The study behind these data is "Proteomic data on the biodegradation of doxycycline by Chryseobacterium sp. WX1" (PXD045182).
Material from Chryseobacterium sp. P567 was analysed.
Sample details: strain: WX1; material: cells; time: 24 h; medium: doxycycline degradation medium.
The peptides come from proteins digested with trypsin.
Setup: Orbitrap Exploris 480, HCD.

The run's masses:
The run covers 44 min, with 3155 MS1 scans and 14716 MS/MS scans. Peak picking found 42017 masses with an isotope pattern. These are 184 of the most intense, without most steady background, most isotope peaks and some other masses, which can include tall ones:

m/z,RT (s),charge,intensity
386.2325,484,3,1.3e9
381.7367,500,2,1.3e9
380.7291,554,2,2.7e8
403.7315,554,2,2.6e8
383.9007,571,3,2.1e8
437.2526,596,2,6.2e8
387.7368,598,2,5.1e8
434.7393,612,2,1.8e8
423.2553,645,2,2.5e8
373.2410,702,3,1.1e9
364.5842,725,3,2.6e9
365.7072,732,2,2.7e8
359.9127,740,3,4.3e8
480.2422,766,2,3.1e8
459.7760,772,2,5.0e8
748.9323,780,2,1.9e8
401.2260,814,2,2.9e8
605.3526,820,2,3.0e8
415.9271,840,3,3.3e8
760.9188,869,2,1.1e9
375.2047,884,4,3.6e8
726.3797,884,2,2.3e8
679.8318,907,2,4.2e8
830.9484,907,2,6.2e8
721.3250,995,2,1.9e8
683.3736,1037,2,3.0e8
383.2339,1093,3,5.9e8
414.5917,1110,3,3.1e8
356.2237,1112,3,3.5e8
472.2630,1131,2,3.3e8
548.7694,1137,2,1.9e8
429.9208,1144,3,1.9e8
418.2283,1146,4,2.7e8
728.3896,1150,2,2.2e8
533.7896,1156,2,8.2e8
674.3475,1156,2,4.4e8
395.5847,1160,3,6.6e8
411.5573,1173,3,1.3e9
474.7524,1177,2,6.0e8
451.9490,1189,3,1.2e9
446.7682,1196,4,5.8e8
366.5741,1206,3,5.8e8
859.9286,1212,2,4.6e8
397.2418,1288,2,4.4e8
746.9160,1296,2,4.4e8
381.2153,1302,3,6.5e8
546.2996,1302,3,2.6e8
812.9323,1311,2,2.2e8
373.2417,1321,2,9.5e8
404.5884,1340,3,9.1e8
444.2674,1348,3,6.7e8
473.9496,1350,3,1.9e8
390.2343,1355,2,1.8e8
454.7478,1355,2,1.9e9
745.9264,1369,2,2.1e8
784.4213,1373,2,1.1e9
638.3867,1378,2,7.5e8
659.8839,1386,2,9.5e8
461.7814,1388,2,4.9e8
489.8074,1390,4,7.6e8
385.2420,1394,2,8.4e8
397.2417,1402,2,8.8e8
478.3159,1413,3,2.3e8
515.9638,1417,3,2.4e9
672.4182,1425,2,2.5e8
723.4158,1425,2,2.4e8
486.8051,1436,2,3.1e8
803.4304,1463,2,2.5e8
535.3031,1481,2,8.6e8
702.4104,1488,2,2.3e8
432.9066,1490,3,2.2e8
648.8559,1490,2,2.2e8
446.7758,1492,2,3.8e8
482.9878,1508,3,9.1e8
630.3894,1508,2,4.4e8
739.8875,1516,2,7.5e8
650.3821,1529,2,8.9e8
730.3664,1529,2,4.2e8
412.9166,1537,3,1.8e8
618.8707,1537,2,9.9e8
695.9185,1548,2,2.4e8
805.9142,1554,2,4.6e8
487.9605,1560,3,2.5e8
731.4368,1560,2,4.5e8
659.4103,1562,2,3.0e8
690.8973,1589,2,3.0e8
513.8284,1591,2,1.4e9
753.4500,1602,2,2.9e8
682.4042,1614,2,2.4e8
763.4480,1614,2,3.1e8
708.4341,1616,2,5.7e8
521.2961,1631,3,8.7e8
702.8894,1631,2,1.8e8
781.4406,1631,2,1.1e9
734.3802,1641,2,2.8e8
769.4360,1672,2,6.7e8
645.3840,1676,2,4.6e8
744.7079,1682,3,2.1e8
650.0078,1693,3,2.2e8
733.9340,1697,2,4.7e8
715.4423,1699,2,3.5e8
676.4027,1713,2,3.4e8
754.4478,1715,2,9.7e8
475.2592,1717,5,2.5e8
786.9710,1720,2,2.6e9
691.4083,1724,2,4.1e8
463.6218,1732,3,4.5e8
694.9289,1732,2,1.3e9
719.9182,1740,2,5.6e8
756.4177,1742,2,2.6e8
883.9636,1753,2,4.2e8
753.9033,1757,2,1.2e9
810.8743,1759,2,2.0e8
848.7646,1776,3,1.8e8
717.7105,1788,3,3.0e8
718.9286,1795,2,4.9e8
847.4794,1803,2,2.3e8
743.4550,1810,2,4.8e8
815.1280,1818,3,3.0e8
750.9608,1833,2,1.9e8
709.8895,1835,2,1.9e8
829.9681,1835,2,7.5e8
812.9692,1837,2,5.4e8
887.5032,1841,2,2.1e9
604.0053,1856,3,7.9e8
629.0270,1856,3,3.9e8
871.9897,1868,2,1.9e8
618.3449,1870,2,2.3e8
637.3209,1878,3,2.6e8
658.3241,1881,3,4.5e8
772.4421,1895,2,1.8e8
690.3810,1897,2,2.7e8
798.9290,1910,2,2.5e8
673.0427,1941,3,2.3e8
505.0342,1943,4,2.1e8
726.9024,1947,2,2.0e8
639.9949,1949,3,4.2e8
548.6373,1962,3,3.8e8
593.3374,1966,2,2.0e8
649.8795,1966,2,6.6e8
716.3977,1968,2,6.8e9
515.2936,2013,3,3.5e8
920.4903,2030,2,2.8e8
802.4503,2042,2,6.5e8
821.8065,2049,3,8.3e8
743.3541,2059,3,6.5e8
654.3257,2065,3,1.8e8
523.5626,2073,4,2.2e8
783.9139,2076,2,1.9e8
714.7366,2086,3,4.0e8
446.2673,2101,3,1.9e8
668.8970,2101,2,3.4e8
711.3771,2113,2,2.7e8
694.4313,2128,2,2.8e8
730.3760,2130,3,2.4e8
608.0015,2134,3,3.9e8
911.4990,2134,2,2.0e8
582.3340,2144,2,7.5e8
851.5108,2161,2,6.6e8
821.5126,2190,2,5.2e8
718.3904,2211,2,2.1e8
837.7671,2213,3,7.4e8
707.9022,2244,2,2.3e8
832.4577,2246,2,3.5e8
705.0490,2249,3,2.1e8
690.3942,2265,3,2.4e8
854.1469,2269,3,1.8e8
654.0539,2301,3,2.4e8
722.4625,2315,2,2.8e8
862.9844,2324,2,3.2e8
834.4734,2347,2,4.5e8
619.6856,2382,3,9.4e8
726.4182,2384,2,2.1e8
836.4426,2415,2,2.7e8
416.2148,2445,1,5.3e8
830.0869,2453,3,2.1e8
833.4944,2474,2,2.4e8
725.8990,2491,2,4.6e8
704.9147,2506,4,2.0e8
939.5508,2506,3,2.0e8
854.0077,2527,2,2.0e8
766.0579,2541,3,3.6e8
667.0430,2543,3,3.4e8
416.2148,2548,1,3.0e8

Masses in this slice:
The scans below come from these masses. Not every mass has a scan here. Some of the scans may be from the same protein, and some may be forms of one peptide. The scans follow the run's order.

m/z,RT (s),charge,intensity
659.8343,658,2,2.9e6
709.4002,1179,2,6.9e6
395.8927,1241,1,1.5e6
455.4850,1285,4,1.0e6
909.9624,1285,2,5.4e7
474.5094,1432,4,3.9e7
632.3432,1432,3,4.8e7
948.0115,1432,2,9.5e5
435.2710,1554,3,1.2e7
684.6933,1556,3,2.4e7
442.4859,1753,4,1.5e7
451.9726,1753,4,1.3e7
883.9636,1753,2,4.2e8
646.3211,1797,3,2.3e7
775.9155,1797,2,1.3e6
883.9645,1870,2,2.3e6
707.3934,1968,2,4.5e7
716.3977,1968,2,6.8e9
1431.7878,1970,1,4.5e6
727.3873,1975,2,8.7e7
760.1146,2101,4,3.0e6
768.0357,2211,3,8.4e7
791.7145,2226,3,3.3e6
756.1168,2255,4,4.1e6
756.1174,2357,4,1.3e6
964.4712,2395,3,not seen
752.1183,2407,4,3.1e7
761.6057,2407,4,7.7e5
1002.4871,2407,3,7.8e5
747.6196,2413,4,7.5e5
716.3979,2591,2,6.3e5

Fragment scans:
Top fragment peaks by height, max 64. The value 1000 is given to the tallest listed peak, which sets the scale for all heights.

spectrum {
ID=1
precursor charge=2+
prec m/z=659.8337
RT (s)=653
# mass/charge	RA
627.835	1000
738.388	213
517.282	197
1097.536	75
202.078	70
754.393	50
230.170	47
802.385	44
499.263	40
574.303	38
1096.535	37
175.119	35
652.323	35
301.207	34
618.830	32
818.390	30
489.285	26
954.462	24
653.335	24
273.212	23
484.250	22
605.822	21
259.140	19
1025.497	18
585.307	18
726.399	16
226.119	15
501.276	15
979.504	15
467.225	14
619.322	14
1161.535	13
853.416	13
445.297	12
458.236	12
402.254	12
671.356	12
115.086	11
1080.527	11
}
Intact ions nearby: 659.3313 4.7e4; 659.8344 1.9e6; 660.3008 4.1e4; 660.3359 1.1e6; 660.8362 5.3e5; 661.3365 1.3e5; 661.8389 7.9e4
Top hit: (+229.16)-ATDGPM(+15.99)PQTR
Estimated probability: 0.99
From: Elongation factor Tu (tuf, A0A0N0ZV85, Chryseobacterium indologenes)
Fragment annotation:
175.12: y1
501.28: y4
802.39: y7
301.21: b1
402.25: b2
517.28: b3
574.30: b4
671.36: b5
818.39: b6
259.14: y2-NH3
484.25: y4-NH3
738.39: y7-CH4SO
853.42: y8-CH4SO
954.46: y9-CH4SO
754.39: b6-CH4SO
979.50: b8-CH4SO
1025.50: b8-H2O
273.21: a1
489.29: a3
627.84: p-CH4SO++
230.17: intact tag

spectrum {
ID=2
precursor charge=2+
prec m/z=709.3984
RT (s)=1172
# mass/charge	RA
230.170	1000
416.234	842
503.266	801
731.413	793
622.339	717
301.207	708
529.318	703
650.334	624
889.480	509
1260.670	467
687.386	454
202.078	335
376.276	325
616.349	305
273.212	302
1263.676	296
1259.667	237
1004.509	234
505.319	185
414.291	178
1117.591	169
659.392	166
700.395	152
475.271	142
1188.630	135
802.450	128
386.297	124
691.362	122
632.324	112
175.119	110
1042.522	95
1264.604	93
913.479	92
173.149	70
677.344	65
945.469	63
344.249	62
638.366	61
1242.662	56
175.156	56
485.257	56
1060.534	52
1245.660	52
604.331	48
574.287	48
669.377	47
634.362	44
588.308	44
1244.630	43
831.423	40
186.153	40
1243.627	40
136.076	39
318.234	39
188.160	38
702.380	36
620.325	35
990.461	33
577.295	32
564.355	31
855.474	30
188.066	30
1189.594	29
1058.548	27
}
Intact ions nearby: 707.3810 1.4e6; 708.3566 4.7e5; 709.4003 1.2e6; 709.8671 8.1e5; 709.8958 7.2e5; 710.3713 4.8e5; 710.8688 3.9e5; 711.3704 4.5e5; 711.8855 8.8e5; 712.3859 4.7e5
Top hit: (+229.16)-AIDSAPEEK(+229.16)
Estimated probability: 0.99
From: a variant or close relative of Elongation factor Tu (tuf, A0A0N0ZV85, Chryseobacterium indologenes)
Fragment annotation:
376.28: y1
505.32: y2
634.36: y3
731.41: y4
802.45: y5
889.48: y6
1004.51: y7
1117.59: y8
301.21: b1
414.29: b2
529.32: b3
616.35: b4
687.39: b5
913.48: b7
1042.52: b8
669.38: b5-H2O
273.21: a1
386.30: a2
659.39: a5
700.40: p-H2O++
230.17: intact tag

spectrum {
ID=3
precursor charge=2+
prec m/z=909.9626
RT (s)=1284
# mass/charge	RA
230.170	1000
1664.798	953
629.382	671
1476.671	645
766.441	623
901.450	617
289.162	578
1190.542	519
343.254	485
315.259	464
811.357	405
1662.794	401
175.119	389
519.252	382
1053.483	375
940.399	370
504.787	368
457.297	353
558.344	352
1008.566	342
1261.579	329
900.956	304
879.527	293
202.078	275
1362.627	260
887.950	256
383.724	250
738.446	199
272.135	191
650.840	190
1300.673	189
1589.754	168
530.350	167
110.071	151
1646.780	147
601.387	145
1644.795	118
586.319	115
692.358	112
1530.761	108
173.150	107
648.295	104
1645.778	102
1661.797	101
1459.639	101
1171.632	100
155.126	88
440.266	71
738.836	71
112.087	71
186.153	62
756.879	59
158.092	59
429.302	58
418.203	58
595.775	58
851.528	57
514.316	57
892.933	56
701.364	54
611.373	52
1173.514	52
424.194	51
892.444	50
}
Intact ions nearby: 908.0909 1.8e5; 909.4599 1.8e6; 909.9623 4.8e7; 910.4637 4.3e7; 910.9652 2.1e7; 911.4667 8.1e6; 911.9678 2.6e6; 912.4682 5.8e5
Top hit: (+229.16)-INTAHIEYETENR
Estimated probability: 0.99
From: Elongation factor Tu (tuf, A0A0N0ZV85, Chryseobacterium indologenes)
Fragment annotation:
175.12: y1
289.16: y2
418.20: y3
519.25: y4
648.30: y5
811.36: y6
940.40: y7
1053.48: y8
1190.54: y9
595.78: y9++
1261.58: y10
1362.63: y11
1476.67: y12
738.84: y12++
343.25: b1
457.30: b2
558.34: b3
629.38: b4
766.44: b5
879.53: b6
440.27: b6++
1008.57: b7
504.79: b7++
1171.63: b8
586.32: b8++
1300.67: b9
650.84: b9++
701.36: b10++
1530.76: b11
1644.80: b12
158.09: y1-NH3
272.14: y2-NH3
1173.51: y9-NH3
1459.64: y12-NH3
611.37: b4-H2O
692.36: b10-H2O++
756.88: b11-H2O++
315.26: a1
429.30: a2
530.35: a3
601.39: a4
738.45: a5
851.53: a6
900.96: p-H2O++
901.45: p-NH3++
424.19: internal NTAH
110.07: Imm-H
112.09: Imm-R-NH3
230.17: intact tag

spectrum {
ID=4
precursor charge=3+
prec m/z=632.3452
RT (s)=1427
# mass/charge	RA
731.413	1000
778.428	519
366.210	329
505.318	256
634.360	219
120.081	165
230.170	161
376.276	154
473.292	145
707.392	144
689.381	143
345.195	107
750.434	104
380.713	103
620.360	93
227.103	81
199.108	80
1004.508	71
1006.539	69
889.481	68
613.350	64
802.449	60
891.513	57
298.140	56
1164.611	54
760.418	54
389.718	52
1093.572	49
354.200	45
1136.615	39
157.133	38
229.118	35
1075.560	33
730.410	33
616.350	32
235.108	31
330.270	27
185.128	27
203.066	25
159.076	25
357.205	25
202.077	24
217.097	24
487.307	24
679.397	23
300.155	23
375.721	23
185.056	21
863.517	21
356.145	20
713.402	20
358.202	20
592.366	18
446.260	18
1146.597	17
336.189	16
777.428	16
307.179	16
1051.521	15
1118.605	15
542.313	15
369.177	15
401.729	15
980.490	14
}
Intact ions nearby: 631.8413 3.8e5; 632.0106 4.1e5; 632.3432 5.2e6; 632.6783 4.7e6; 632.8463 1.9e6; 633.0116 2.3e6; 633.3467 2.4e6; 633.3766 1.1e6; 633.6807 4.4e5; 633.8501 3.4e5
Relative to scan 2, this peptide measures about 477.23 Da heavier. The peaks in common include that scan's y1, y2, y3, y4, y5, y6 and y7. Moved by the same mass: that scan's b1 to 778.43 (b5 here), b2 to 891.51 (b6 here), b3 to 1006.54 (b7 here), b4 to 1093.57 (b8 here), b5 to 1164.61 (b9 here).
Top hit: K(+229.16)DFSAIDSAPEEK(+229.16)
Estimated probability: 0.95
From: a variant or close relative of Elongation factor Tu (tuf, A0A0N0ZV85, Chryseobacterium indologenes)
Fragment annotation:
376.28: y1
505.32: y2
634.36: y3
731.41: y4
366.21: y4++
802.45: y5
401.73: y5++
889.48: y6
1004.51: y7
473.29: b2
620.36: b3
707.39: b4
354.20: b4++
778.43: b5
389.72: b5++
891.51: b6
446.26: b6++
1006.54: b7
1093.57: b8
1164.61: b9
487.31: y2-H2O
616.35: y3-H2O
713.40: y4-H2O
357.21: y4-H2O++
689.38: b4-H2O
345.20: b4-H2O++
760.42: b5-H2O
380.71: b5-H2O++
1075.56: b8-H2O
1146.60: b9-H2O
330.27: a1
592.37: a3
679.40: a4
750.43: a5
863.52: a6
1136.62: a9
157.13: internal AI-CO
159.08: internal SA
185.06: internal DS-H2O
185.13: internal AI
199.11: internal PE-CO
203.07: internal DS
217.10: internal FS-H2O
227.10: internal PE
229.12: internal ID
235.11: internal FS
298.14: internal APE
300.16: internal AID
356.15: internal PEE
120.08: Imm-F
230.17: intact tag

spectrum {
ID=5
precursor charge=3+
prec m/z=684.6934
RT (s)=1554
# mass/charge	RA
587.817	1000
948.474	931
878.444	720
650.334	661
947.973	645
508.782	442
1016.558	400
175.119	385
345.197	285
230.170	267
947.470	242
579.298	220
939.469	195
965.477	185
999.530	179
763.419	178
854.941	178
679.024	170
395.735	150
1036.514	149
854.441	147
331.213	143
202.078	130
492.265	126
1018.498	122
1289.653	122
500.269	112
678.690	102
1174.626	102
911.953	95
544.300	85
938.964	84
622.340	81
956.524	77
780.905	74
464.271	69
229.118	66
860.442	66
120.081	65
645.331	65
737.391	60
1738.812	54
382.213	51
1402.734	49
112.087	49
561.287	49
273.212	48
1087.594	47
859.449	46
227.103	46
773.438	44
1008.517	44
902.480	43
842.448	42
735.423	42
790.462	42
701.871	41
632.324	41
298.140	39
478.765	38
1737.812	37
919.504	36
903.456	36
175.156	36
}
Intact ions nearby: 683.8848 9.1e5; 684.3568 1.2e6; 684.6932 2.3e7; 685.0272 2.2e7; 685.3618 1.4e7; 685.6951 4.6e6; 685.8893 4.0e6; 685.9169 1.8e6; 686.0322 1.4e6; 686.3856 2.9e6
Top hit: (+229.16)-DFSAIDSAPEEK(+229.16)ER
Estimated probability: 0.99
From: a variant or close relative of Elongation factor Tu (tuf, A0A0N0ZV85, Chryseobacterium indologenes)
Fragment annotation:
175.12: y1
331.21: y3++
790.46: y4
395.74: y4++
919.50: y5
1016.56: y6
508.78: y6++
1087.59: y7
544.30: y7++
1174.63: y8
587.82: y8++
1289.65: y9
645.33: y9++
1402.73: y10
701.87: y10++
737.39: y11++
780.91: y12++
854.44: y13++
345.20: b1
492.27: b2
579.30: b3
650.33: b4
763.42: b5
878.44: b6
965.48: b7
1036.51: b8
773.44: y4-NH3
902.48: y5-NH3
999.53: y6-NH3
500.27: y6-NH3++
561.29: b3-H2O
632.32: b4-H2O
860.44: b6-H2O
947.47: b7-H2O
1018.50: b8-H2O
464.27: a2
622.34: a4
735.42: a5
1008.52: a8
678.69: p-H2O+++
679.02: p-NH3+++
227.10: internal PE
229.12: internal ID
298.14: internal APE
842.45: internal PEEK(+229.16)E
112.09: Imm-R-NH3
120.08: Imm-F
230.17: intact tag
854.94: y13++ 13C

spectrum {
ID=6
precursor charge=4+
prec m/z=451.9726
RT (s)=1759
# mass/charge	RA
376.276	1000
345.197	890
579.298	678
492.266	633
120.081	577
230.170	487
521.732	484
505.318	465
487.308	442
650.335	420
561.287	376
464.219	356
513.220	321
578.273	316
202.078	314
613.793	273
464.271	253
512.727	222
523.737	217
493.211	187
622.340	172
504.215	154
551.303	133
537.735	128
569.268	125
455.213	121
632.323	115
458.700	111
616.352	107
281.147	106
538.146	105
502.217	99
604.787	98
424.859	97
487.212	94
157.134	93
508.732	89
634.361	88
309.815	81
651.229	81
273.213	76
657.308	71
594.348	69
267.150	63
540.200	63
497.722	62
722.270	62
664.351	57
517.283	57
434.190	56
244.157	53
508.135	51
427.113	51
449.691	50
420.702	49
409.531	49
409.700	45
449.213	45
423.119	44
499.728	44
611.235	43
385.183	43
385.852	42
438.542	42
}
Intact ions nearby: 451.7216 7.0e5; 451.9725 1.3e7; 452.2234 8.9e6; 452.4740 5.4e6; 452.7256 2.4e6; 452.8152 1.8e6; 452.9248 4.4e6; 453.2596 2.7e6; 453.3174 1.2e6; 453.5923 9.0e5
Compared with scan 5, the neutral mass is about 247.20 Da lighter. The peaks in common include scan 5's b1, b2, b3 and b4. Shifted by that mass, divided by the ion's charge: scan 5's y6++ to 385.18 (y4++ here), y7++ to 420.70 (y5++ here), y8++ to 464.22 (y6++ here), y9++ to 521.73 (y7++ here), y10++ to 578.27 (y8++ here).
Top hit: (+229.16)-DFSAIDSAPEEK(+229.16) + a calcium ion in place of two protons (+37.947 Da) (site open)
Estimated probability: 0.90
From: a variant or close relative of Elongation factor Tu (tuf, A0A0N0ZV85, Chryseobacterium indologenes)
Fragment annotation:
376.28: y1
505.32: y2
385.18: y4++
420.70: y5++
464.22: y6++
521.73: y7++
578.27: y8++
613.79: y9++
657.31: y10++
345.20: b1
492.27: b2
579.30: b3
650.34: b4
487.31: y2-H2O
244.16: y2-H2O++
455.21: y6-H2O++
512.73: y7-H2O++
513.22: y7-NH3++
569.27: y8-H2O++
604.79: y9-H2O++
561.29: b3-H2O
632.32: b4-H2O
464.27: a2
551.30: a3
622.34: a4
423.12: internal SAPE(+37.95)
120.08: Imm-F
230.17: intact tag

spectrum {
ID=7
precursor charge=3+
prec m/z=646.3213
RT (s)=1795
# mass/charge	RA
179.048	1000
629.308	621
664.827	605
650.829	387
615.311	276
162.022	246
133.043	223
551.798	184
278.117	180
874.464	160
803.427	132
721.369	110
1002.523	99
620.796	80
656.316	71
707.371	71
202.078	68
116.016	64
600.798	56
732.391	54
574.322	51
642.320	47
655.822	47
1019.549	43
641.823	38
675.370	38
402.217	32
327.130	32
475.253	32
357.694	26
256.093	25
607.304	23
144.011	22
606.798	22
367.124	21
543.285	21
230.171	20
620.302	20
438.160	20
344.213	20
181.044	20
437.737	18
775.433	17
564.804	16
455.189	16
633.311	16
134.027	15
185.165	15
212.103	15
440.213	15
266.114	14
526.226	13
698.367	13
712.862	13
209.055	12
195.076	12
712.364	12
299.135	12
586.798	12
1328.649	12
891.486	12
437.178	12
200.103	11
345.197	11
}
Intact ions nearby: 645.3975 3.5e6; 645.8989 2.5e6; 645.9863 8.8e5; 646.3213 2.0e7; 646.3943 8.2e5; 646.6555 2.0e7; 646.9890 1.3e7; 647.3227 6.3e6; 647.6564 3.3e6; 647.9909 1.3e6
Top hit: (+229.16)-NMVTGAAQMDGAIVVC(+57.02)A
Estimated probability: 0.90
From: a variant or close relative of Elongation factor Tu (tuf, A0A0N0ZV85, Chryseobacterium indologenes)
Fragment annotation:
344.21: b1
475.25: b2
574.32: b3
675.37: b4
732.39: b5
803.43: b6
874.46: b7
1002.52: b8
775.43: a6
133.04: Imm-C(cam)
230.17: intact tag

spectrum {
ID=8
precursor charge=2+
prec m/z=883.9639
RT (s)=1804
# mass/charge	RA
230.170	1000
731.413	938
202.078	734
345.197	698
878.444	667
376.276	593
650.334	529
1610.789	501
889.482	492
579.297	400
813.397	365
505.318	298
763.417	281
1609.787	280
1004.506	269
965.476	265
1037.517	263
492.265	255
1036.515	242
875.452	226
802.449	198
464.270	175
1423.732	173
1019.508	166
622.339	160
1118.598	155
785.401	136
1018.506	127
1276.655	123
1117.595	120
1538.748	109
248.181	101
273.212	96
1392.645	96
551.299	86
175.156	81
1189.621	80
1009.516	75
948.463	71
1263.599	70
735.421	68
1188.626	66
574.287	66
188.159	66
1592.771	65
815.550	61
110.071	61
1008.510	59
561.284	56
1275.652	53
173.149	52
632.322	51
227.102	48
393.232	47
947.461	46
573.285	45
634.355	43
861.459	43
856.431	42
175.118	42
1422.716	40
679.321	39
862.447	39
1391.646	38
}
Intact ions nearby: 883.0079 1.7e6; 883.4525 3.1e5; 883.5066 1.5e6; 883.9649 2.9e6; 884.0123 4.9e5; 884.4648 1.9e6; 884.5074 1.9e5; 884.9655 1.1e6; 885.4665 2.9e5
Compared with scan 6, the neutral mass is about 37.95 Da lighter. The peaks in common include that scan's b1, b2, b3, b4, y1 and y2.
Top hit: (+229.16)-DFSAIDSAPEEK(+229.16)
Estimated probability: 0.99
From: a variant or close relative of Elongation factor Tu (tuf, A0A0N0ZV85, Chryseobacterium indologenes)
Fragment annotation:
376.28: y1
505.32: y2
634.36: y3
731.41: y4
802.45: y5
889.48: y6
1004.51: y7
1117.60: y8
1188.63: y9
1275.65: y10
345.20: b1
492.27: b2
579.30: b3
650.33: b4
763.42: b5
878.44: b6
965.48: b7
1036.52: b8
1391.65: b11
561.28: b3-H2O
632.32: b4-H2O
947.46: b7-H2O
1018.51: b8-H2O
464.27: a2
551.30: a3
622.34: a4
735.42: a5
875.45: p-NH3++
227.10: internal PE
230.17: intact tag
1037.52: b8 13C
1118.60: y8 13C
1189.62: y9 13C

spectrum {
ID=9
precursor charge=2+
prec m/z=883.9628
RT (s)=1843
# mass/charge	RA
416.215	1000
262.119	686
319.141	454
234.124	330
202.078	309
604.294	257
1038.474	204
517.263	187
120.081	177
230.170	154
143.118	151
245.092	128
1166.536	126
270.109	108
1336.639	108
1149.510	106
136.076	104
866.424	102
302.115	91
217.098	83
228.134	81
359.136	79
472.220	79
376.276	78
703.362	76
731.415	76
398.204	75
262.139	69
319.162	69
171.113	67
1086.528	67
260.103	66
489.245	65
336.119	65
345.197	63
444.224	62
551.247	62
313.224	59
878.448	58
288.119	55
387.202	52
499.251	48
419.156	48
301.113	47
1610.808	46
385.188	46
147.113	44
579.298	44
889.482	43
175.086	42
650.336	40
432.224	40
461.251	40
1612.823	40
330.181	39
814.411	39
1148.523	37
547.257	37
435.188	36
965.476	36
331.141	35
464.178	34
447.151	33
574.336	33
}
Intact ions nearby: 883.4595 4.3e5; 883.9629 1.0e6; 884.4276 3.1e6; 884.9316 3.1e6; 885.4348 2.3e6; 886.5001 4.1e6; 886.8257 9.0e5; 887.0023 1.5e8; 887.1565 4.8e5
Same precursor as scan 8. Recurring here: that scan's b1, b3, b4, b6, b7, y1, y4 and y6.
Top hit: (+229.16)-DFSAIDSAPEEK(+229.16)
Estimated probability: 0.90
From: a variant or close relative of Elongation factor Tu (tuf, A0A0N0ZV85, Chryseobacterium indologenes)
Fragment annotation:
376.28: y1
731.42: y4
889.48: y6
345.20: b1
579.30: b3
650.34: b4
878.45: b6
965.48: b7
703.36: y11-NH3++
120.08: Imm-F
230.17: intact tag

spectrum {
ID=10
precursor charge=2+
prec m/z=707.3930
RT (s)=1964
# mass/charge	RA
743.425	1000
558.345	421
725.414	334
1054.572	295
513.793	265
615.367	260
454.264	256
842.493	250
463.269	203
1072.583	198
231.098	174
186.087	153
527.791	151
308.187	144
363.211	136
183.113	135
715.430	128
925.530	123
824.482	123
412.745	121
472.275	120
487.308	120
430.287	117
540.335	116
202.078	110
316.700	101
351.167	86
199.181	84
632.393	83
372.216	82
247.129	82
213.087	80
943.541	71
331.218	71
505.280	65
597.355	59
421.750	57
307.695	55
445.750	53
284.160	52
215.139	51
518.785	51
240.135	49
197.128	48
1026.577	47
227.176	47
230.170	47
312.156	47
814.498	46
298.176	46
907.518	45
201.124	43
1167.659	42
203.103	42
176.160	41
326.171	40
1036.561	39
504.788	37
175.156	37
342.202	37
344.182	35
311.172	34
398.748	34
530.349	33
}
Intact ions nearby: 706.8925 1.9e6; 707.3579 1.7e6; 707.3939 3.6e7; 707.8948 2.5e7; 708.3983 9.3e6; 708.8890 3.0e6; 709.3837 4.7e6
Top hit: (+229.16)-TVGAGQVT(-18.01)EIID
Estimated probability: 0.65
Also possible: (+229.16)-TVGAGQVTE(-18.01)IID [0.25]
From: a variant or close relative of Elongation factor Tu (tuf, A0A0N0ZV85, Chryseobacterium indologenes)
Fragment annotation for the leading candidate:
247.13: y2
331.22: b1
430.29: b2
487.31: b3
558.35: b4
615.37: b5
743.43: b6
842.49: b7
925.53: b8
1054.57: b9
1167.66: b10
342.20: y3-H2O
540.34: b4-H2O
597.36: b5-H2O
725.41: b6-H2O
824.48: b7-H2O
907.52: b8-H2O
1036.56: b9-H2O
530.35: a4
715.43: a6
814.50: a7
1026.58: a9
183.11: internal VT(-18.01)
186.09: internal GQ
199.18: internal II-CO
213.09: internal T(-18.01)E
227.18: internal II
311.17: internal QVT(-18.01)
312.16: internal VT(-18.01)E
326.17: internal T(-18.01)EI
230.17: intact tag

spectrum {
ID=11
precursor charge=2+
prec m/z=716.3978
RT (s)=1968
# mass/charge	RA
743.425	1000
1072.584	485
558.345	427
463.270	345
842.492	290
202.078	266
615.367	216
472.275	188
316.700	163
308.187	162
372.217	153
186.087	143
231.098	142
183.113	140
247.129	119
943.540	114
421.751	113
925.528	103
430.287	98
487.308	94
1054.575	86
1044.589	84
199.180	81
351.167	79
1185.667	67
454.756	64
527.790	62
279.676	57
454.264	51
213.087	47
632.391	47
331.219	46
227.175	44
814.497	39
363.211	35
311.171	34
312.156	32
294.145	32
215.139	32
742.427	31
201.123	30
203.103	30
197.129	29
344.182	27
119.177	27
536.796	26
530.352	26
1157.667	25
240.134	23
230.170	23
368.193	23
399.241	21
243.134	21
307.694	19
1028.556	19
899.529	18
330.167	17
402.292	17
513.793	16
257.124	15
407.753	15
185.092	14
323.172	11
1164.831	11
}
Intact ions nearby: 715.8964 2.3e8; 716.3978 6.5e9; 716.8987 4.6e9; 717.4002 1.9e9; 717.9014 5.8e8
Top hit: (+229.16)-TVGAGQVTEIID
Estimated probability: 0.99
From: a variant or close relative of Elongation factor Tu (tuf, A0A0N0ZV85, Chryseobacterium indologenes)
Fragment annotation:
247.13: y2
331.22: b1
430.29: b2
487.31: b3
558.35: b4
615.37: b5
743.43: b6
842.49: b7
943.54: b8
1072.58: b9
1185.67: b10
925.53: b8-H2O
1054.58: b9-H2O
402.29: a2
530.35: a4
814.50: a7
1044.59: a9
1157.67: a10
183.11: internal VT-H2O
186.09: internal GQ
199.18: internal II-CO
201.12: internal VT
203.10: internal TE-CO
213.09: internal TE-H2O
215.14: internal EI-CO
227.18: internal II
231.10: internal TE
243.13: internal EI
257.12: internal AGQ
312.16: internal VTE-H2O
330.17: internal VTE
344.18: internal TEI
230.17: intact tag

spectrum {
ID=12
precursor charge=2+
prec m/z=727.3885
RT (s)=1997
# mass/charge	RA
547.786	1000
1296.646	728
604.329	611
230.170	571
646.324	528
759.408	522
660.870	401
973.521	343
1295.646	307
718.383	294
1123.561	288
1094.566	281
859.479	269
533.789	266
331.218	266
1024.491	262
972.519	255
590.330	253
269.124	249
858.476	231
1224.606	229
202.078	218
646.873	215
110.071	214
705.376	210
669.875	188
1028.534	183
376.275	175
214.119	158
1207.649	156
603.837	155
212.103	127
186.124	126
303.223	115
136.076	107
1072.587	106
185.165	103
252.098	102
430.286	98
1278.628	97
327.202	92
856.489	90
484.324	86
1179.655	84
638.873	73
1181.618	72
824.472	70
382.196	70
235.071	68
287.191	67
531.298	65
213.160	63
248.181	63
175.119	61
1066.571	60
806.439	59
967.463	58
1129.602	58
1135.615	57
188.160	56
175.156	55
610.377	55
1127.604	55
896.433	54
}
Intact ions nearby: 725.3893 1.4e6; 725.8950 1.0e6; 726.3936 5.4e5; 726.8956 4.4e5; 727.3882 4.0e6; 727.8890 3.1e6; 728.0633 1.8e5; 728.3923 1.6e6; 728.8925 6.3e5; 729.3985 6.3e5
Against scan 11, this peptide measures about 21.98 Da heavier. Recurring here: scan 11's b1 and b2. Moved by the same mass: that scan's b9 to 1094.57, b10 to 1207.65.
Top hit: (+229.16)-TVGAGQVTEIID plus a sodium ion in place of a proton (+21.982 Da), site not determined
Estimated probability: 0.75
From: a variant or close relative of Elongation factor Tu (tuf, A0A0N0ZV85, Chryseobacterium indologenes), if the peptide is right
Fragment annotation:
896.43: y8
967.46: y9
1024.49: y10
1123.56: y11
331.22: b1
430.29: b2
1094.57: b9
1207.65: b10
303.22: a1
1066.57: a9
1179.66: a10
718.38: p-H2O++
230.17: intact tag

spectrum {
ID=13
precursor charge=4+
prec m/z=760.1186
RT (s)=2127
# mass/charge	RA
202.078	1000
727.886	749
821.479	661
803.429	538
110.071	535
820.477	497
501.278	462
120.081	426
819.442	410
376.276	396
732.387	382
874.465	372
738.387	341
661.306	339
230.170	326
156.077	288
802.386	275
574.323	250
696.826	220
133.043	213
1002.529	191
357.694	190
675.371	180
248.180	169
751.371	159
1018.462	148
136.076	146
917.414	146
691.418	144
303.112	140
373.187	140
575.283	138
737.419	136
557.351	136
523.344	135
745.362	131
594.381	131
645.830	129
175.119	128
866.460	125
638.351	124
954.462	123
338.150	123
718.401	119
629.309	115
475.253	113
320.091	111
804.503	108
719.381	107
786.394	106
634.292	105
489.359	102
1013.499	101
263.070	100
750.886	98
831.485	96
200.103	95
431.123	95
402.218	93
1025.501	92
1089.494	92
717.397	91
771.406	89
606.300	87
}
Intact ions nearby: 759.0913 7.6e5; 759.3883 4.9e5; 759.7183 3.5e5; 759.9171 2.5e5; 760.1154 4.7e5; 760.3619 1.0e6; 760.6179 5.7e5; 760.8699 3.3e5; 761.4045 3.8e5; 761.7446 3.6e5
Compared with scan 1, this peptide measures about 1718.79 Da heavier. The peaks in common include that scan's y1, y4 and y7.
Top hit: (+229.16)-NMVTGAAQM(+15.99)DGAILVC(+57.02)AATDGPM(+15.99)PQTR
Estimated probability: 0.99
From: Elongation factor Tu (tuf, A0A0N0ZV85, Chryseobacterium indologenes)
Fragment annotation:
175.12: y1
501.28: y4
745.36: y6
373.19: y6++
802.39: y7
917.41: y8
1018.46: y9
1089.49: y10
475.25: b2
574.32: b3
675.37: b4
732.39: b5
803.43: b6
874.47: b7
1002.53: b8
738.39: y7-CH4SO
954.46: y9-CH4SO
1025.50: y10-CH4SO
786.39: b6-NH3
200.10: internal GAA
303.11: internal C(+57.02)AA
320.09: internal M(+15.99)DG
133.04: Imm-C(cam)
230.17: intact tag

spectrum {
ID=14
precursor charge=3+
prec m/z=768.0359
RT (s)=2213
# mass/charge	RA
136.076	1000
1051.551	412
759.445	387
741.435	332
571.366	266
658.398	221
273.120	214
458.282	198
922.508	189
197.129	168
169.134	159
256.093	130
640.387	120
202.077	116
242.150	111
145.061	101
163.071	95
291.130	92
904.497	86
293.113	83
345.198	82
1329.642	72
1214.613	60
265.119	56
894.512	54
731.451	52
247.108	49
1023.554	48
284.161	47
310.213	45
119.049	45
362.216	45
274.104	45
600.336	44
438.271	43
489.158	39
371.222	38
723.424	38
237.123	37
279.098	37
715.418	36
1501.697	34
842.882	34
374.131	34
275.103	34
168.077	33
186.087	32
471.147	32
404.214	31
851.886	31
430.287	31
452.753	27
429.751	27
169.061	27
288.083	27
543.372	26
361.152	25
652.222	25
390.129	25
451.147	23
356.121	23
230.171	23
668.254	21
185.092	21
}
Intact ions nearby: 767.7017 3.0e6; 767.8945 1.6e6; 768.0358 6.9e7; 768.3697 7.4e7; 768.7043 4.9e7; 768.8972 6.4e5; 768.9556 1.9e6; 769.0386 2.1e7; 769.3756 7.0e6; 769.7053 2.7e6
Top hit: (+229.16)-DLLSTYEYDGDNSPVIQGS
Estimated probability: 0.99
From: Elongation factor Tu (tuf, A0A0N0ZV85, Chryseobacterium indologenes)
Fragment annotation:
163.07: y2
291.13: y3
404.21: y4
600.34: y6
345.20: b1
458.28: b2
571.37: b3
658.40: b4
759.45: b5
922.51: b6
1051.55: b7
1214.61: b8
1329.64: b9
1501.70: b11
145.06: y2-H2O
273.12: y3-H2O
274.10: y3-NH3
640.39: b4-H2O
741.44: b5-H2O
904.50: b6-H2O
430.29: a2
543.37: a3
731.45: a5
894.51: a6
1023.55: a7
169.13: internal PV-CO
185.09: internal SP
186.09: internal QG
197.13: internal PV
237.12: internal TY-CO
242.15: internal IQ
247.11: internal TY-H2O
265.12: internal TY
275.10: internal YE-H2O
279.10: internal YD
284.16: internal SPV
288.08: internal DGD
293.11: internal YE
310.21: internal PVI
374.13: internal GDNS
438.27: internal PVIQ
451.15: internal YDGD
136.08: Imm-Y
230.17: intact tag

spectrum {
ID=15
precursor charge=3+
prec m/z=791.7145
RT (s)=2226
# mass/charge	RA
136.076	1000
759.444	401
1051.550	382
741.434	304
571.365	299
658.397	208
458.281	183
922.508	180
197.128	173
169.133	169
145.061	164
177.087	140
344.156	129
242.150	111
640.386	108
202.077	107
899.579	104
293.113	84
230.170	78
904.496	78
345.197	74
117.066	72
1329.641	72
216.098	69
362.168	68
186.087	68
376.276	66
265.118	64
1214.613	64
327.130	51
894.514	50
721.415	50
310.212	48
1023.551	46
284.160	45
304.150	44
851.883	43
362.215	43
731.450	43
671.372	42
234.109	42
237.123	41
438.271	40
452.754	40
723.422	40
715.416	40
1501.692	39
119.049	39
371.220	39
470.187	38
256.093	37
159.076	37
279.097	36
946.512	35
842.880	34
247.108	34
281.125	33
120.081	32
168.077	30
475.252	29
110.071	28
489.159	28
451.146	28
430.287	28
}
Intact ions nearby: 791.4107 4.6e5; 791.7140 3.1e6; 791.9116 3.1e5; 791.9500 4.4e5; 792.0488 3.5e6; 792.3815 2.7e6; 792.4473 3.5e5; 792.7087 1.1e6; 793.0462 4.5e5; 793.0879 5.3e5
Relative to scan 14, this peptide measures about 71.04 Da heavier. The peaks in common include that scan's b3, b4, b5, b6, b7, b8, b9 and b11. Shifted by that mass: scan 14's y2 to 234.11 (y3 here), y3 to 362.17 (y4 here), y4 to 475.25 (y5 here), y6 to 671.37 (y7 here).
Top hit: (+229.16)-DLLSTYEYDGDNSPVIQGSA
Estimated probability: 0.99
From: Elongation factor Tu (tuf, A0A0N0ZV85, Chryseobacterium indologenes)
Fragment annotation:
177.09: y2
234.11: y3
362.17: y4
475.25: y5
671.37: y7
345.20: b1
458.28: b2
571.37: b3
658.40: b4
759.44: b5
922.51: b6
1051.55: b7
1214.61: b8
1329.64: b9
1501.69: b11
159.08: y2-H2O
216.10: y3-H2O
344.16: y4-H2O
640.39: b4-H2O
741.43: b5-H2O
904.50: b6-H2O
430.29: a2
731.45: a5
894.51: a6
1023.55: a7
117.07: internal GS-CO
145.06: internal GS
169.13: internal PV-CO
186.09: internal QG
197.13: internal PV
237.12: internal TY-CO
242.15: internal IQ
247.11: internal TY-H2O
265.12: internal TY
279.10: internal YD
284.16: internal SPV
293.11: internal YE
310.21: internal PVI
438.27: internal PVIQ
451.15: internal YDGD
136.08: Imm-Y
230.17: intact tag

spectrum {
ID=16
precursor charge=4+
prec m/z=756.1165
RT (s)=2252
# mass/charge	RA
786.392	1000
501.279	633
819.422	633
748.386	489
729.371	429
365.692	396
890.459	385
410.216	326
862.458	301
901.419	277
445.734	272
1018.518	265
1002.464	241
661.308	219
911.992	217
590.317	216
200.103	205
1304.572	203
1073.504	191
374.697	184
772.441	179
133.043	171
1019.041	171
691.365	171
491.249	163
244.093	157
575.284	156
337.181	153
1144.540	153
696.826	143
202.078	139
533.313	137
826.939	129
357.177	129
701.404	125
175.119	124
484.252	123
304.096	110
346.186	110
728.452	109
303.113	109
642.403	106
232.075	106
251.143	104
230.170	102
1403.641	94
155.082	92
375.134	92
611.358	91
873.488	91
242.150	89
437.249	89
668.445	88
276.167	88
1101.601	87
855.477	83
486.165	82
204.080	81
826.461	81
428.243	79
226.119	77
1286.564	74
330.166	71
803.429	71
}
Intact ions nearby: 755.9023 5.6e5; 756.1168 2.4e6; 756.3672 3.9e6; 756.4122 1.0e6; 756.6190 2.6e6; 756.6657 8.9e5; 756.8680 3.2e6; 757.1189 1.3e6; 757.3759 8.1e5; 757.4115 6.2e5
Against scan 13, this peptide measures about 16.01 Da lighter. Recurring here: that scan's y1 and y4. Shifted by that mass: that scan's y6 to 729.37, y7 to 786.39, y8 to 901.42, y9 to 1002.46, y10 to 1073.50.
Top hit: (+229.16)-NM(+15.99)VTGAAQMDGAILVC(+57.02)AATDGPMPQTR
Estimated probability: 0.99
From: Elongation factor Tu (tuf, A0A0N0ZV85, Chryseobacterium indologenes)
Fragment annotation:
175.12: y1
276.17: y2
501.28: y4
251.14: y4++
729.37: y6
786.39: y7
901.42: y8
1002.46: y9
1073.50: y10
1144.54: y11
1304.57: y12
1403.64: y13
491.25: b2
590.32: b3
691.37: b4
748.39: b5
819.42: b6
890.46: b7
1018.52: b8
484.25: y4-NH3
1286.56: y12-H2O
826.46: b7-CH4SO
155.08: internal GP
200.10: internal AQ
204.08: internal C(+57.02)A-CO
226.12: internal PQ
232.08: internal C(+57.02)A
242.15: internal GAI
244.09: internal DGA
303.11: internal C(+57.02)AA
304.10: internal MDG
357.18: internal DGAI
375.13: internal QMD
133.04: Imm-C(cam)
230.17: intact tag

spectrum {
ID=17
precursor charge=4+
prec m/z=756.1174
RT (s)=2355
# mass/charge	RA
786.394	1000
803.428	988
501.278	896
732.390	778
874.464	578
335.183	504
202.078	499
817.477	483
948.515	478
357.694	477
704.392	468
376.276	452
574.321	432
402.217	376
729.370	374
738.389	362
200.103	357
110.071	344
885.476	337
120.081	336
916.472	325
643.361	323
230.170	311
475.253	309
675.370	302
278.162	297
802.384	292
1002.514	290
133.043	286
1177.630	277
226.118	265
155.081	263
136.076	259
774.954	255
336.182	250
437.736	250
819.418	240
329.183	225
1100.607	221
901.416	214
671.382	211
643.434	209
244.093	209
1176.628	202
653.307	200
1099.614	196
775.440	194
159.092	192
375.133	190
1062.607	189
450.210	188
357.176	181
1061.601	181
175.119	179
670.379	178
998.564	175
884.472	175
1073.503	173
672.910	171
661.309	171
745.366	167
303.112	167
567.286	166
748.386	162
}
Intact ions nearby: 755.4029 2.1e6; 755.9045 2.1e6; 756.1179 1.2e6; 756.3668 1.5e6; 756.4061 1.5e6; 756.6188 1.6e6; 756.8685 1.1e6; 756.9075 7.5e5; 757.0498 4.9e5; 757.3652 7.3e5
Same precursor as scan 16, but 2 min later. A modification may sit on another residue here, which would move the fragments between the two sites. The peaks in common include that scan's y1, y4, y6, y7, y8 and y10.
Top hit: (+229.16)-NMVTGAAQM(+15.99)DGAILVC(+57.02)AATDGPMPQTR
Estimated probability: 0.99
From: Elongation factor Tu (tuf, A0A0N0ZV85, Chryseobacterium indologenes)
Fragment annotation:
175.12: y1
501.28: y4
729.37: y6
786.39: y7
901.42: y8
1073.50: y10
475.25: b2
574.32: b3
675.37: b4
732.39: b5
803.43: b6
874.46: b7
1002.51: b8
704.39: a5
200.10: internal GAA
244.09: internal DGA
303.11: internal C(+57.02)AA
329.18: internal VTGA
357.18: internal DGAI
133.04: Imm-C(cam)
230.17: intact tag

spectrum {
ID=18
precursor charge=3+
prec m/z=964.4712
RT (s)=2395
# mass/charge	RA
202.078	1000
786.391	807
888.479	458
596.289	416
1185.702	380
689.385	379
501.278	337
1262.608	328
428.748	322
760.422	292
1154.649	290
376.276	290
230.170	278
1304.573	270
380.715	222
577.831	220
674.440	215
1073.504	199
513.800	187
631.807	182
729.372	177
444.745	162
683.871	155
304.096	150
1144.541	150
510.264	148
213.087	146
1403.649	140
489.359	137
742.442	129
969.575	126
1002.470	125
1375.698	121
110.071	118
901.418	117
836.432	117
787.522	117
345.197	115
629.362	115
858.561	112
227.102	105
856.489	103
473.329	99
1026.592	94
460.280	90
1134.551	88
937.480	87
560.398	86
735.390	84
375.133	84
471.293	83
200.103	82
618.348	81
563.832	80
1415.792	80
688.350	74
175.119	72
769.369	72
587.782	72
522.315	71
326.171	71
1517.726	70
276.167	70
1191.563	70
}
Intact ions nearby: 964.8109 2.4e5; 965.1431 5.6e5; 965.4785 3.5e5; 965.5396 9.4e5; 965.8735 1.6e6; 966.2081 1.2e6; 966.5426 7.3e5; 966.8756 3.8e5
Relative to scan 16, this peptide measures about 130.05 Da lighter. Shared peaks include that scan's y6, y7, y8, y9, y10, y11, y12 and y13. Moved by the same mass: scan 16's b3 to 460.28 (b2 here), b5 to 618.35 (b4 here), b6 to 689.39 (b5 here), b7 to 760.42 (b6 here), b8 to 888.48 (b7 here).
Top hit: (+229.16)-MVTGAAQMDGAILVC(+57.02)AATDGPMPQTR
Estimated probability: 0.99
From: Elongation factor Tu (tuf, A0A0N0ZV85, Chryseobacterium indologenes)
Fragment annotation:
175.12: y1
276.17: y2
501.28: y4
729.37: y6
786.39: y7
901.42: y8
1002.47: y9
1073.50: y10
1144.54: y11
1304.57: y12
1403.65: y13
460.28: b2
618.35: b4
689.39: b5
760.42: b6
888.48: b7
1134.55: b9
1191.56: b10
1262.61: b11
1375.70: b12
769.37: y7-NH3
200.10: internal GAA
304.10: internal MDG
375.13: internal QMD
230.17: intact tag

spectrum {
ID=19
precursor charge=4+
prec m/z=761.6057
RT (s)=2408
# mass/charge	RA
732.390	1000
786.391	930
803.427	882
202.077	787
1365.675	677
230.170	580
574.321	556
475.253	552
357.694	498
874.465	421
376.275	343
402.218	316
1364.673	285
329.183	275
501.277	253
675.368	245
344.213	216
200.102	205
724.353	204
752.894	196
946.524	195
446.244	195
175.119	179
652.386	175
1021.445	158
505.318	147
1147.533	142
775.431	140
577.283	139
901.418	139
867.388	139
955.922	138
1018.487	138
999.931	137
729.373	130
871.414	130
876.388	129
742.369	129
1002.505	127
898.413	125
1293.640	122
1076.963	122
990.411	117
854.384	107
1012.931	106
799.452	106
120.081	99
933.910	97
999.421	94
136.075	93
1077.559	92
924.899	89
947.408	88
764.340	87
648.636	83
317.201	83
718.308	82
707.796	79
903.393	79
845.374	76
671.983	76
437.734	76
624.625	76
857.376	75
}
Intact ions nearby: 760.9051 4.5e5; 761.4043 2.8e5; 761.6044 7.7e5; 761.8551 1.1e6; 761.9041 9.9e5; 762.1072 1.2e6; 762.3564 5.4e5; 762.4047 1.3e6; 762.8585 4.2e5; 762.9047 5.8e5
Relative to scan 13, the neutral mass is about 5.95 Da heavier. The peaks in common include scan 13's b2, b3, b4, b5, b6, b7, y1 and y4.
Top hit: (+229.16)-NMVTGAAQMDGAILVC(+57.02)AATDGPMPQTR and a calcium ion in place of two protons (+37.947 Da), position not fixed by the fragments
Estimated probability: 0.90
From: Elongation factor Tu (tuf, A0A0N0ZV85, Chryseobacterium indologenes)
Fragment annotation:
175.12: y1
501.28: y4
729.37: y6
786.39: y7
901.42: y8
955.92: y18++
1021.45: y19++
344.21: b1
475.25: b2
574.32: b3
675.37: b4
732.39: b5
803.43: b6
874.47: b7
947.41: y18-NH3++
1012.93: y19-NH3++
1076.96: y20-NH3++
775.43: a6
200.10: internal AQ
329.18: internal VTGA
230.17: intact tag

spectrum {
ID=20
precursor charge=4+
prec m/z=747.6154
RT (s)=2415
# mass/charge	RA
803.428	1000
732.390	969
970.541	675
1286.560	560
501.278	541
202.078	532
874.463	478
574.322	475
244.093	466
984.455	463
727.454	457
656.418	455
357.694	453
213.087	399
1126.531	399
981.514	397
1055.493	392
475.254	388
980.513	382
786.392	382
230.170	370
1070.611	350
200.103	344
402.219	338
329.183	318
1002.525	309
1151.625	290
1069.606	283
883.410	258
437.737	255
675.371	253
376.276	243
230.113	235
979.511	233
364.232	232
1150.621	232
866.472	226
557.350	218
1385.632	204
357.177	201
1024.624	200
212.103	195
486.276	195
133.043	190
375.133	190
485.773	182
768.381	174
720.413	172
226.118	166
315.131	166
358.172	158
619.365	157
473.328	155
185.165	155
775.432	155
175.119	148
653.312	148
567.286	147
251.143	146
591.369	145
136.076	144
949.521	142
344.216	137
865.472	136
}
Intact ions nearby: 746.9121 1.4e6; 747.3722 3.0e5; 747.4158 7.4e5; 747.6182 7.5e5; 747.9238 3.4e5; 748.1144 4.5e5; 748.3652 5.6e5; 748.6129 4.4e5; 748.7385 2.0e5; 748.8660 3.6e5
Against scan 16, the neutral mass is about 34.00 Da lighter. Recurring here: that scan's y1, y4, y4++ and y7.
Top hit: (+229.16)-NMVTGAAQMDGAILVC(+57.02)AATD(-18.01)GPMPQTR
Estimated probability: 0.70
Also possible: (+229.16)-NMVTGAAQMDGAILVC(+57.02)AAT(-18.01)DGPMPQTR [0.15]
From: Elongation factor Tu (tuf, A0A0N0ZV85, Chryseobacterium indologenes)
Fragment annotation for the leading candidate:
175.12: y1
501.28: y4
251.14: y4++
786.39: y7
883.41: y8
984.46: y9
1055.49: y10
1126.53: y11
1286.56: y12
1385.63: y13
344.22: b1
475.25: b2
574.32: b3
675.37: b4
732.39: b5
803.43: b6
874.46: b7
1002.53: b8
768.38: y7-H2O
775.43: a6
200.10: internal GAA
212.10: internal TGA-H2O
230.11: internal TGA
244.09: internal DGA
329.18: internal VTGA
357.18: internal DGAI
375.13: internal QMD
486.28: internal ILVC(+57.02)
133.04: Imm-C(cam)
230.17: intact tag

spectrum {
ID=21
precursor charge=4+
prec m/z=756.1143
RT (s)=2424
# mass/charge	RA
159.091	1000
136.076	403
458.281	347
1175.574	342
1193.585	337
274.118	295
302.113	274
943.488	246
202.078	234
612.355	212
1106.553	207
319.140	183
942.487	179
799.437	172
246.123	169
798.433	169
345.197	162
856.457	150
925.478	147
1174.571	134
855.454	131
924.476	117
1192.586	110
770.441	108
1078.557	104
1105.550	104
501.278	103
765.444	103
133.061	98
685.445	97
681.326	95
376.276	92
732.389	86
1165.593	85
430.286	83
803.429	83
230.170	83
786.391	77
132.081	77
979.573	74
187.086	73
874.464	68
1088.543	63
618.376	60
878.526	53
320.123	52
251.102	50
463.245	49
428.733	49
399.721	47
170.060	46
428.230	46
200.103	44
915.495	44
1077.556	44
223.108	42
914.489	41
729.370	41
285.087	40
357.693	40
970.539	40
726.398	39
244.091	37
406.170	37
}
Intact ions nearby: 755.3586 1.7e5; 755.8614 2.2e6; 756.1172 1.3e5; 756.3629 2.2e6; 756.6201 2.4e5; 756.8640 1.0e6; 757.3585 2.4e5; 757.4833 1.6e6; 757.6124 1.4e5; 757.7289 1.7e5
The same precursor as scan 16, but 3 min later. A modification may sit on another residue here, which would move the fragments between the two sites. Recurring here: that scan's y4, y6 and y7.
Top hit: (+229.16)-NMVTGAAQM(+15.99)DGAILVC(+57.02)AATDGPMPQTR
Estimated probability: 0.60
From: Elongation factor Tu (tuf, A0A0N0ZV85, Chryseobacterium indologenes), if the peptide is right
Fragment annotation:
501.28: y4
729.37: y6
786.39: y7
732.39: b5
803.43: b6
874.46: b7
856.46: b7-H2O
230.17: intact tag

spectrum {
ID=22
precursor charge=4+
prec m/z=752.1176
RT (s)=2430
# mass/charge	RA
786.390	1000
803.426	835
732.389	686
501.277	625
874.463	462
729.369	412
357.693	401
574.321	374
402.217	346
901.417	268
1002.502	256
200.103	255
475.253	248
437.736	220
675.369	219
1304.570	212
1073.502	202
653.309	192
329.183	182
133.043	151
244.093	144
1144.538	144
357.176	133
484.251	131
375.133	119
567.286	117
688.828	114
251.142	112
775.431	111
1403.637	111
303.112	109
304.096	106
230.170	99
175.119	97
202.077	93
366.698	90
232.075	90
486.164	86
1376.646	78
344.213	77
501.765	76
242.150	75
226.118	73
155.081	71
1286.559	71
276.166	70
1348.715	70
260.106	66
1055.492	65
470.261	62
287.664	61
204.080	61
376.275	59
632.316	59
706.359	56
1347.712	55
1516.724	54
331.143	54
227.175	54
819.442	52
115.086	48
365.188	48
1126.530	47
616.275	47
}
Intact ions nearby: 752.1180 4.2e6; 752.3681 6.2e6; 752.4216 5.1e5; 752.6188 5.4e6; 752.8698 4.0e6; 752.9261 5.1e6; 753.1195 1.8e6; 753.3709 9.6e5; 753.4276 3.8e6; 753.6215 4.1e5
Against scan 16, the neutral mass is about 16.00 Da lighter. Recurring here: scan 16's y4++, y6, y7, y8, y10, y11, y12 and y13. Shifted by that mass: that scan's b2 to 475.25, b3 to 574.32, b4 to 675.37, b5 to 732.39, b6 to 803.43.
Top hit: (+229.16)-NMVTGAAQMDGAILVC(+57.02)AATDGPMPQTR
Estimated probability: 0.99
From: Elongation factor Tu (tuf, A0A0N0ZV85, Chryseobacterium indologenes)
Fragment annotation:
175.12: y1
276.17: y2
501.28: y4
251.14: y4++
632.32: y5
729.37: y6
365.19: y6++
786.39: y7
901.42: y8
1073.50: y10
1144.54: y11
1304.57: y12
1403.64: y13
1516.72: y14
344.21: b1
475.25: b2
574.32: b3
675.37: b4
732.39: b5
803.43: b6
874.46: b7
1376.65: b12
484.25: y4-NH3
1055.49: y10-H2O
1126.53: y11-H2O
1286.56: y12-H2O
775.43: a6
155.08: internal GP
200.10: internal AQ
204.08: internal C(+57.02)A-CO
226.12: internal PQ
227.18: internal IL
232.08: internal C(+57.02)A
242.15: internal GAI
244.09: internal DGA
260.11: internal QM
303.11: internal C(+57.02)AA
304.10: internal MDG
329.18: internal VTGA
331.14: internal AQM
357.18: internal DGAI
375.13: internal QMD
133.04: Imm-C(cam)
230.17: intact tag

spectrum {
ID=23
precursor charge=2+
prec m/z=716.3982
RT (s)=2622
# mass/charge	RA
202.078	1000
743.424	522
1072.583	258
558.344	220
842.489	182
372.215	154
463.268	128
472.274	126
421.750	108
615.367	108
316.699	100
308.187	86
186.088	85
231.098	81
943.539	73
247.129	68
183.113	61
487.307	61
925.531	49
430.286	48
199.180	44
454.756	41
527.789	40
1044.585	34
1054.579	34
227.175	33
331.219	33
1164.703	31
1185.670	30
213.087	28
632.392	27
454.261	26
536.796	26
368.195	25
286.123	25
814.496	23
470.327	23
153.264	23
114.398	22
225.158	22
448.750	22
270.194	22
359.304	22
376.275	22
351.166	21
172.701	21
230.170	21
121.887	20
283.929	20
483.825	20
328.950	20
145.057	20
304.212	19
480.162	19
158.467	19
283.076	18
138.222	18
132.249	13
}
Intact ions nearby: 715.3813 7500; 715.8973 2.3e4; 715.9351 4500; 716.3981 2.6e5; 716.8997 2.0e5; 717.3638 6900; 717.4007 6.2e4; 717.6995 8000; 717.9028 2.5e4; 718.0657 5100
The same precursor as scan 11, but 11 min later. The peaks in common include scan 11's b4, b5, b6, b7, b8, b9, b10 and y2.
Top hit: (+229.16)-TVGAGQVTEIID
Estimated probability: 0.99
From: a variant or close relative of Elongation factor Tu (tuf, A0A0N0ZV85, Chryseobacterium indologenes)
Fragment annotation:
247.13: y2
331.22: b1
430.29: b2
487.31: b3
558.34: b4
615.37: b5
743.42: b6
842.49: b7
943.54: b8
1072.58: b9
1185.67: b10
925.53: b8-H2O
1054.58: b9-H2O
814.50: a7
1044.59: a9
186.09: internal GAG
230.17: intact tag

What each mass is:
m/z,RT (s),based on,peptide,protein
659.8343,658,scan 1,(+229.16)-ATDGPM(+15.99)PQTR,tuf
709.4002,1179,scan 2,(+229.16)-AIDSAPEEK(+229.16),a variant or close relative of tuf
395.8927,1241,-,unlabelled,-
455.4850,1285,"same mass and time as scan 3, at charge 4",(+229.16)-INTAHIEYETENR,tuf
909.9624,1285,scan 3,(+229.16)-INTAHIEYETENR,tuf
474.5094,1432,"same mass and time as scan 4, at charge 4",K(+229.16)DFSAIDSAPEEK(+229.16),a variant or close relative of tuf
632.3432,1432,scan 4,K(+229.16)DFSAIDSAPEEK(+229.16),a variant or close relative of tuf
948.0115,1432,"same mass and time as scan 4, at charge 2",K(+229.16)DFSAIDSAPEEK(+229.16),a variant or close relative of tuf
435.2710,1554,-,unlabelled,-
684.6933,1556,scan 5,(+229.16)-DFSAIDSAPEEK(+229.16)ER,a variant or close relative of tuf
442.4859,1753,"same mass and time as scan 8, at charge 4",(+229.16)-DFSAIDSAPEEK(+229.16),a variant or close relative of tuf
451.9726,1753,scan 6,(+229.16)-DFSAIDSAPEEK(+229.16) with a calcium ion in place of two protons (+37.947 Da) (unlocalised),a variant or close relative of tuf
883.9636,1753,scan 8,(+229.16)-DFSAIDSAPEEK(+229.16),a variant or close relative of tuf
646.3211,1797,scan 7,(+229.16)-NMVTGAAQMDGAIVVC(+57.02)A,a variant or close relative of tuf
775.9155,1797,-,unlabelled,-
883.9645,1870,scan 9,(+229.16)-DFSAIDSAPEEK(+229.16),a variant or close relative of tuf
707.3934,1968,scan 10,(+229.16)-TVGAGQVT(-18.01)EIID (site uncertain),a variant or close relative of tuf
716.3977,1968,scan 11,(+229.16)-TVGAGQVTEIID,a variant or close relative of tuf
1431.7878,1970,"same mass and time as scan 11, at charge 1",(+229.16)-TVGAGQVTEIID,a variant or close relative of tuf
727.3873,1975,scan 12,"(+229.16)-TVGAGQVTEIID plus a sodium ion in place of a proton (+21.982 Da), site not determined (uncertain)","a variant or close relative of tuf, if the peptide is right"
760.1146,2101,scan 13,(+229.16)-NMVTGAAQM(+15.99)DGAILVC(+57.02)AATDGPM(+15.99)PQTR,tuf
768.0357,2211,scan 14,(+229.16)-DLLSTYEYDGDNSPVIQGS,tuf
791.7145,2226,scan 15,(+229.16)-DLLSTYEYDGDNSPVIQGSA,tuf
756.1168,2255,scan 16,(+229.16)-NM(+15.99)VTGAAQMDGAILVC(+57.02)AATDGPMPQTR,tuf
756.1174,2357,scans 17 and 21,(+229.16)-NMVTGAAQM(+15.99)DGAILVC(+57.02)AATDGPMPQTR,tuf
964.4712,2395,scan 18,(+229.16)-MVTGAAQMDGAILVC(+57.02)AATDGPMPQTR,tuf
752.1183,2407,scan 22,(+229.16)-NMVTGAAQMDGAILVC(+57.02)AATDGPMPQTR,tuf
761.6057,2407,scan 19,(+229.16)-NMVTGAAQMDGAILVC(+57.02)AATDGPMPQTR with a calcium ion in place of two protons (+37.947 Da) (unlocalised),tuf
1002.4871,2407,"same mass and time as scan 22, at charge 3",(+229.16)-NMVTGAAQMDGAILVC(+57.02)AATDGPMPQTR,tuf
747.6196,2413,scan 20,(+229.16)-NMVTGAAQMDGAILVC(+57.02)AATD(-18.01)GPMPQTR (site uncertain),tuf
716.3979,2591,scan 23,(+229.16)-TVGAGQVTEIID,a variant or close relative of tuf

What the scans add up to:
- Scans 1, 2, 3, 4, 5, 6, 7, 8, 9, 10, 11, 13, 14, 15, 16, 17, 18, 19, 20, 22 and 23: 12 peptides of Elongation factor Tu (tuf, A0A0N0ZV85, Chryseobacterium indologenes) or of its close relatives. Scans 12 and 21 may belong here too.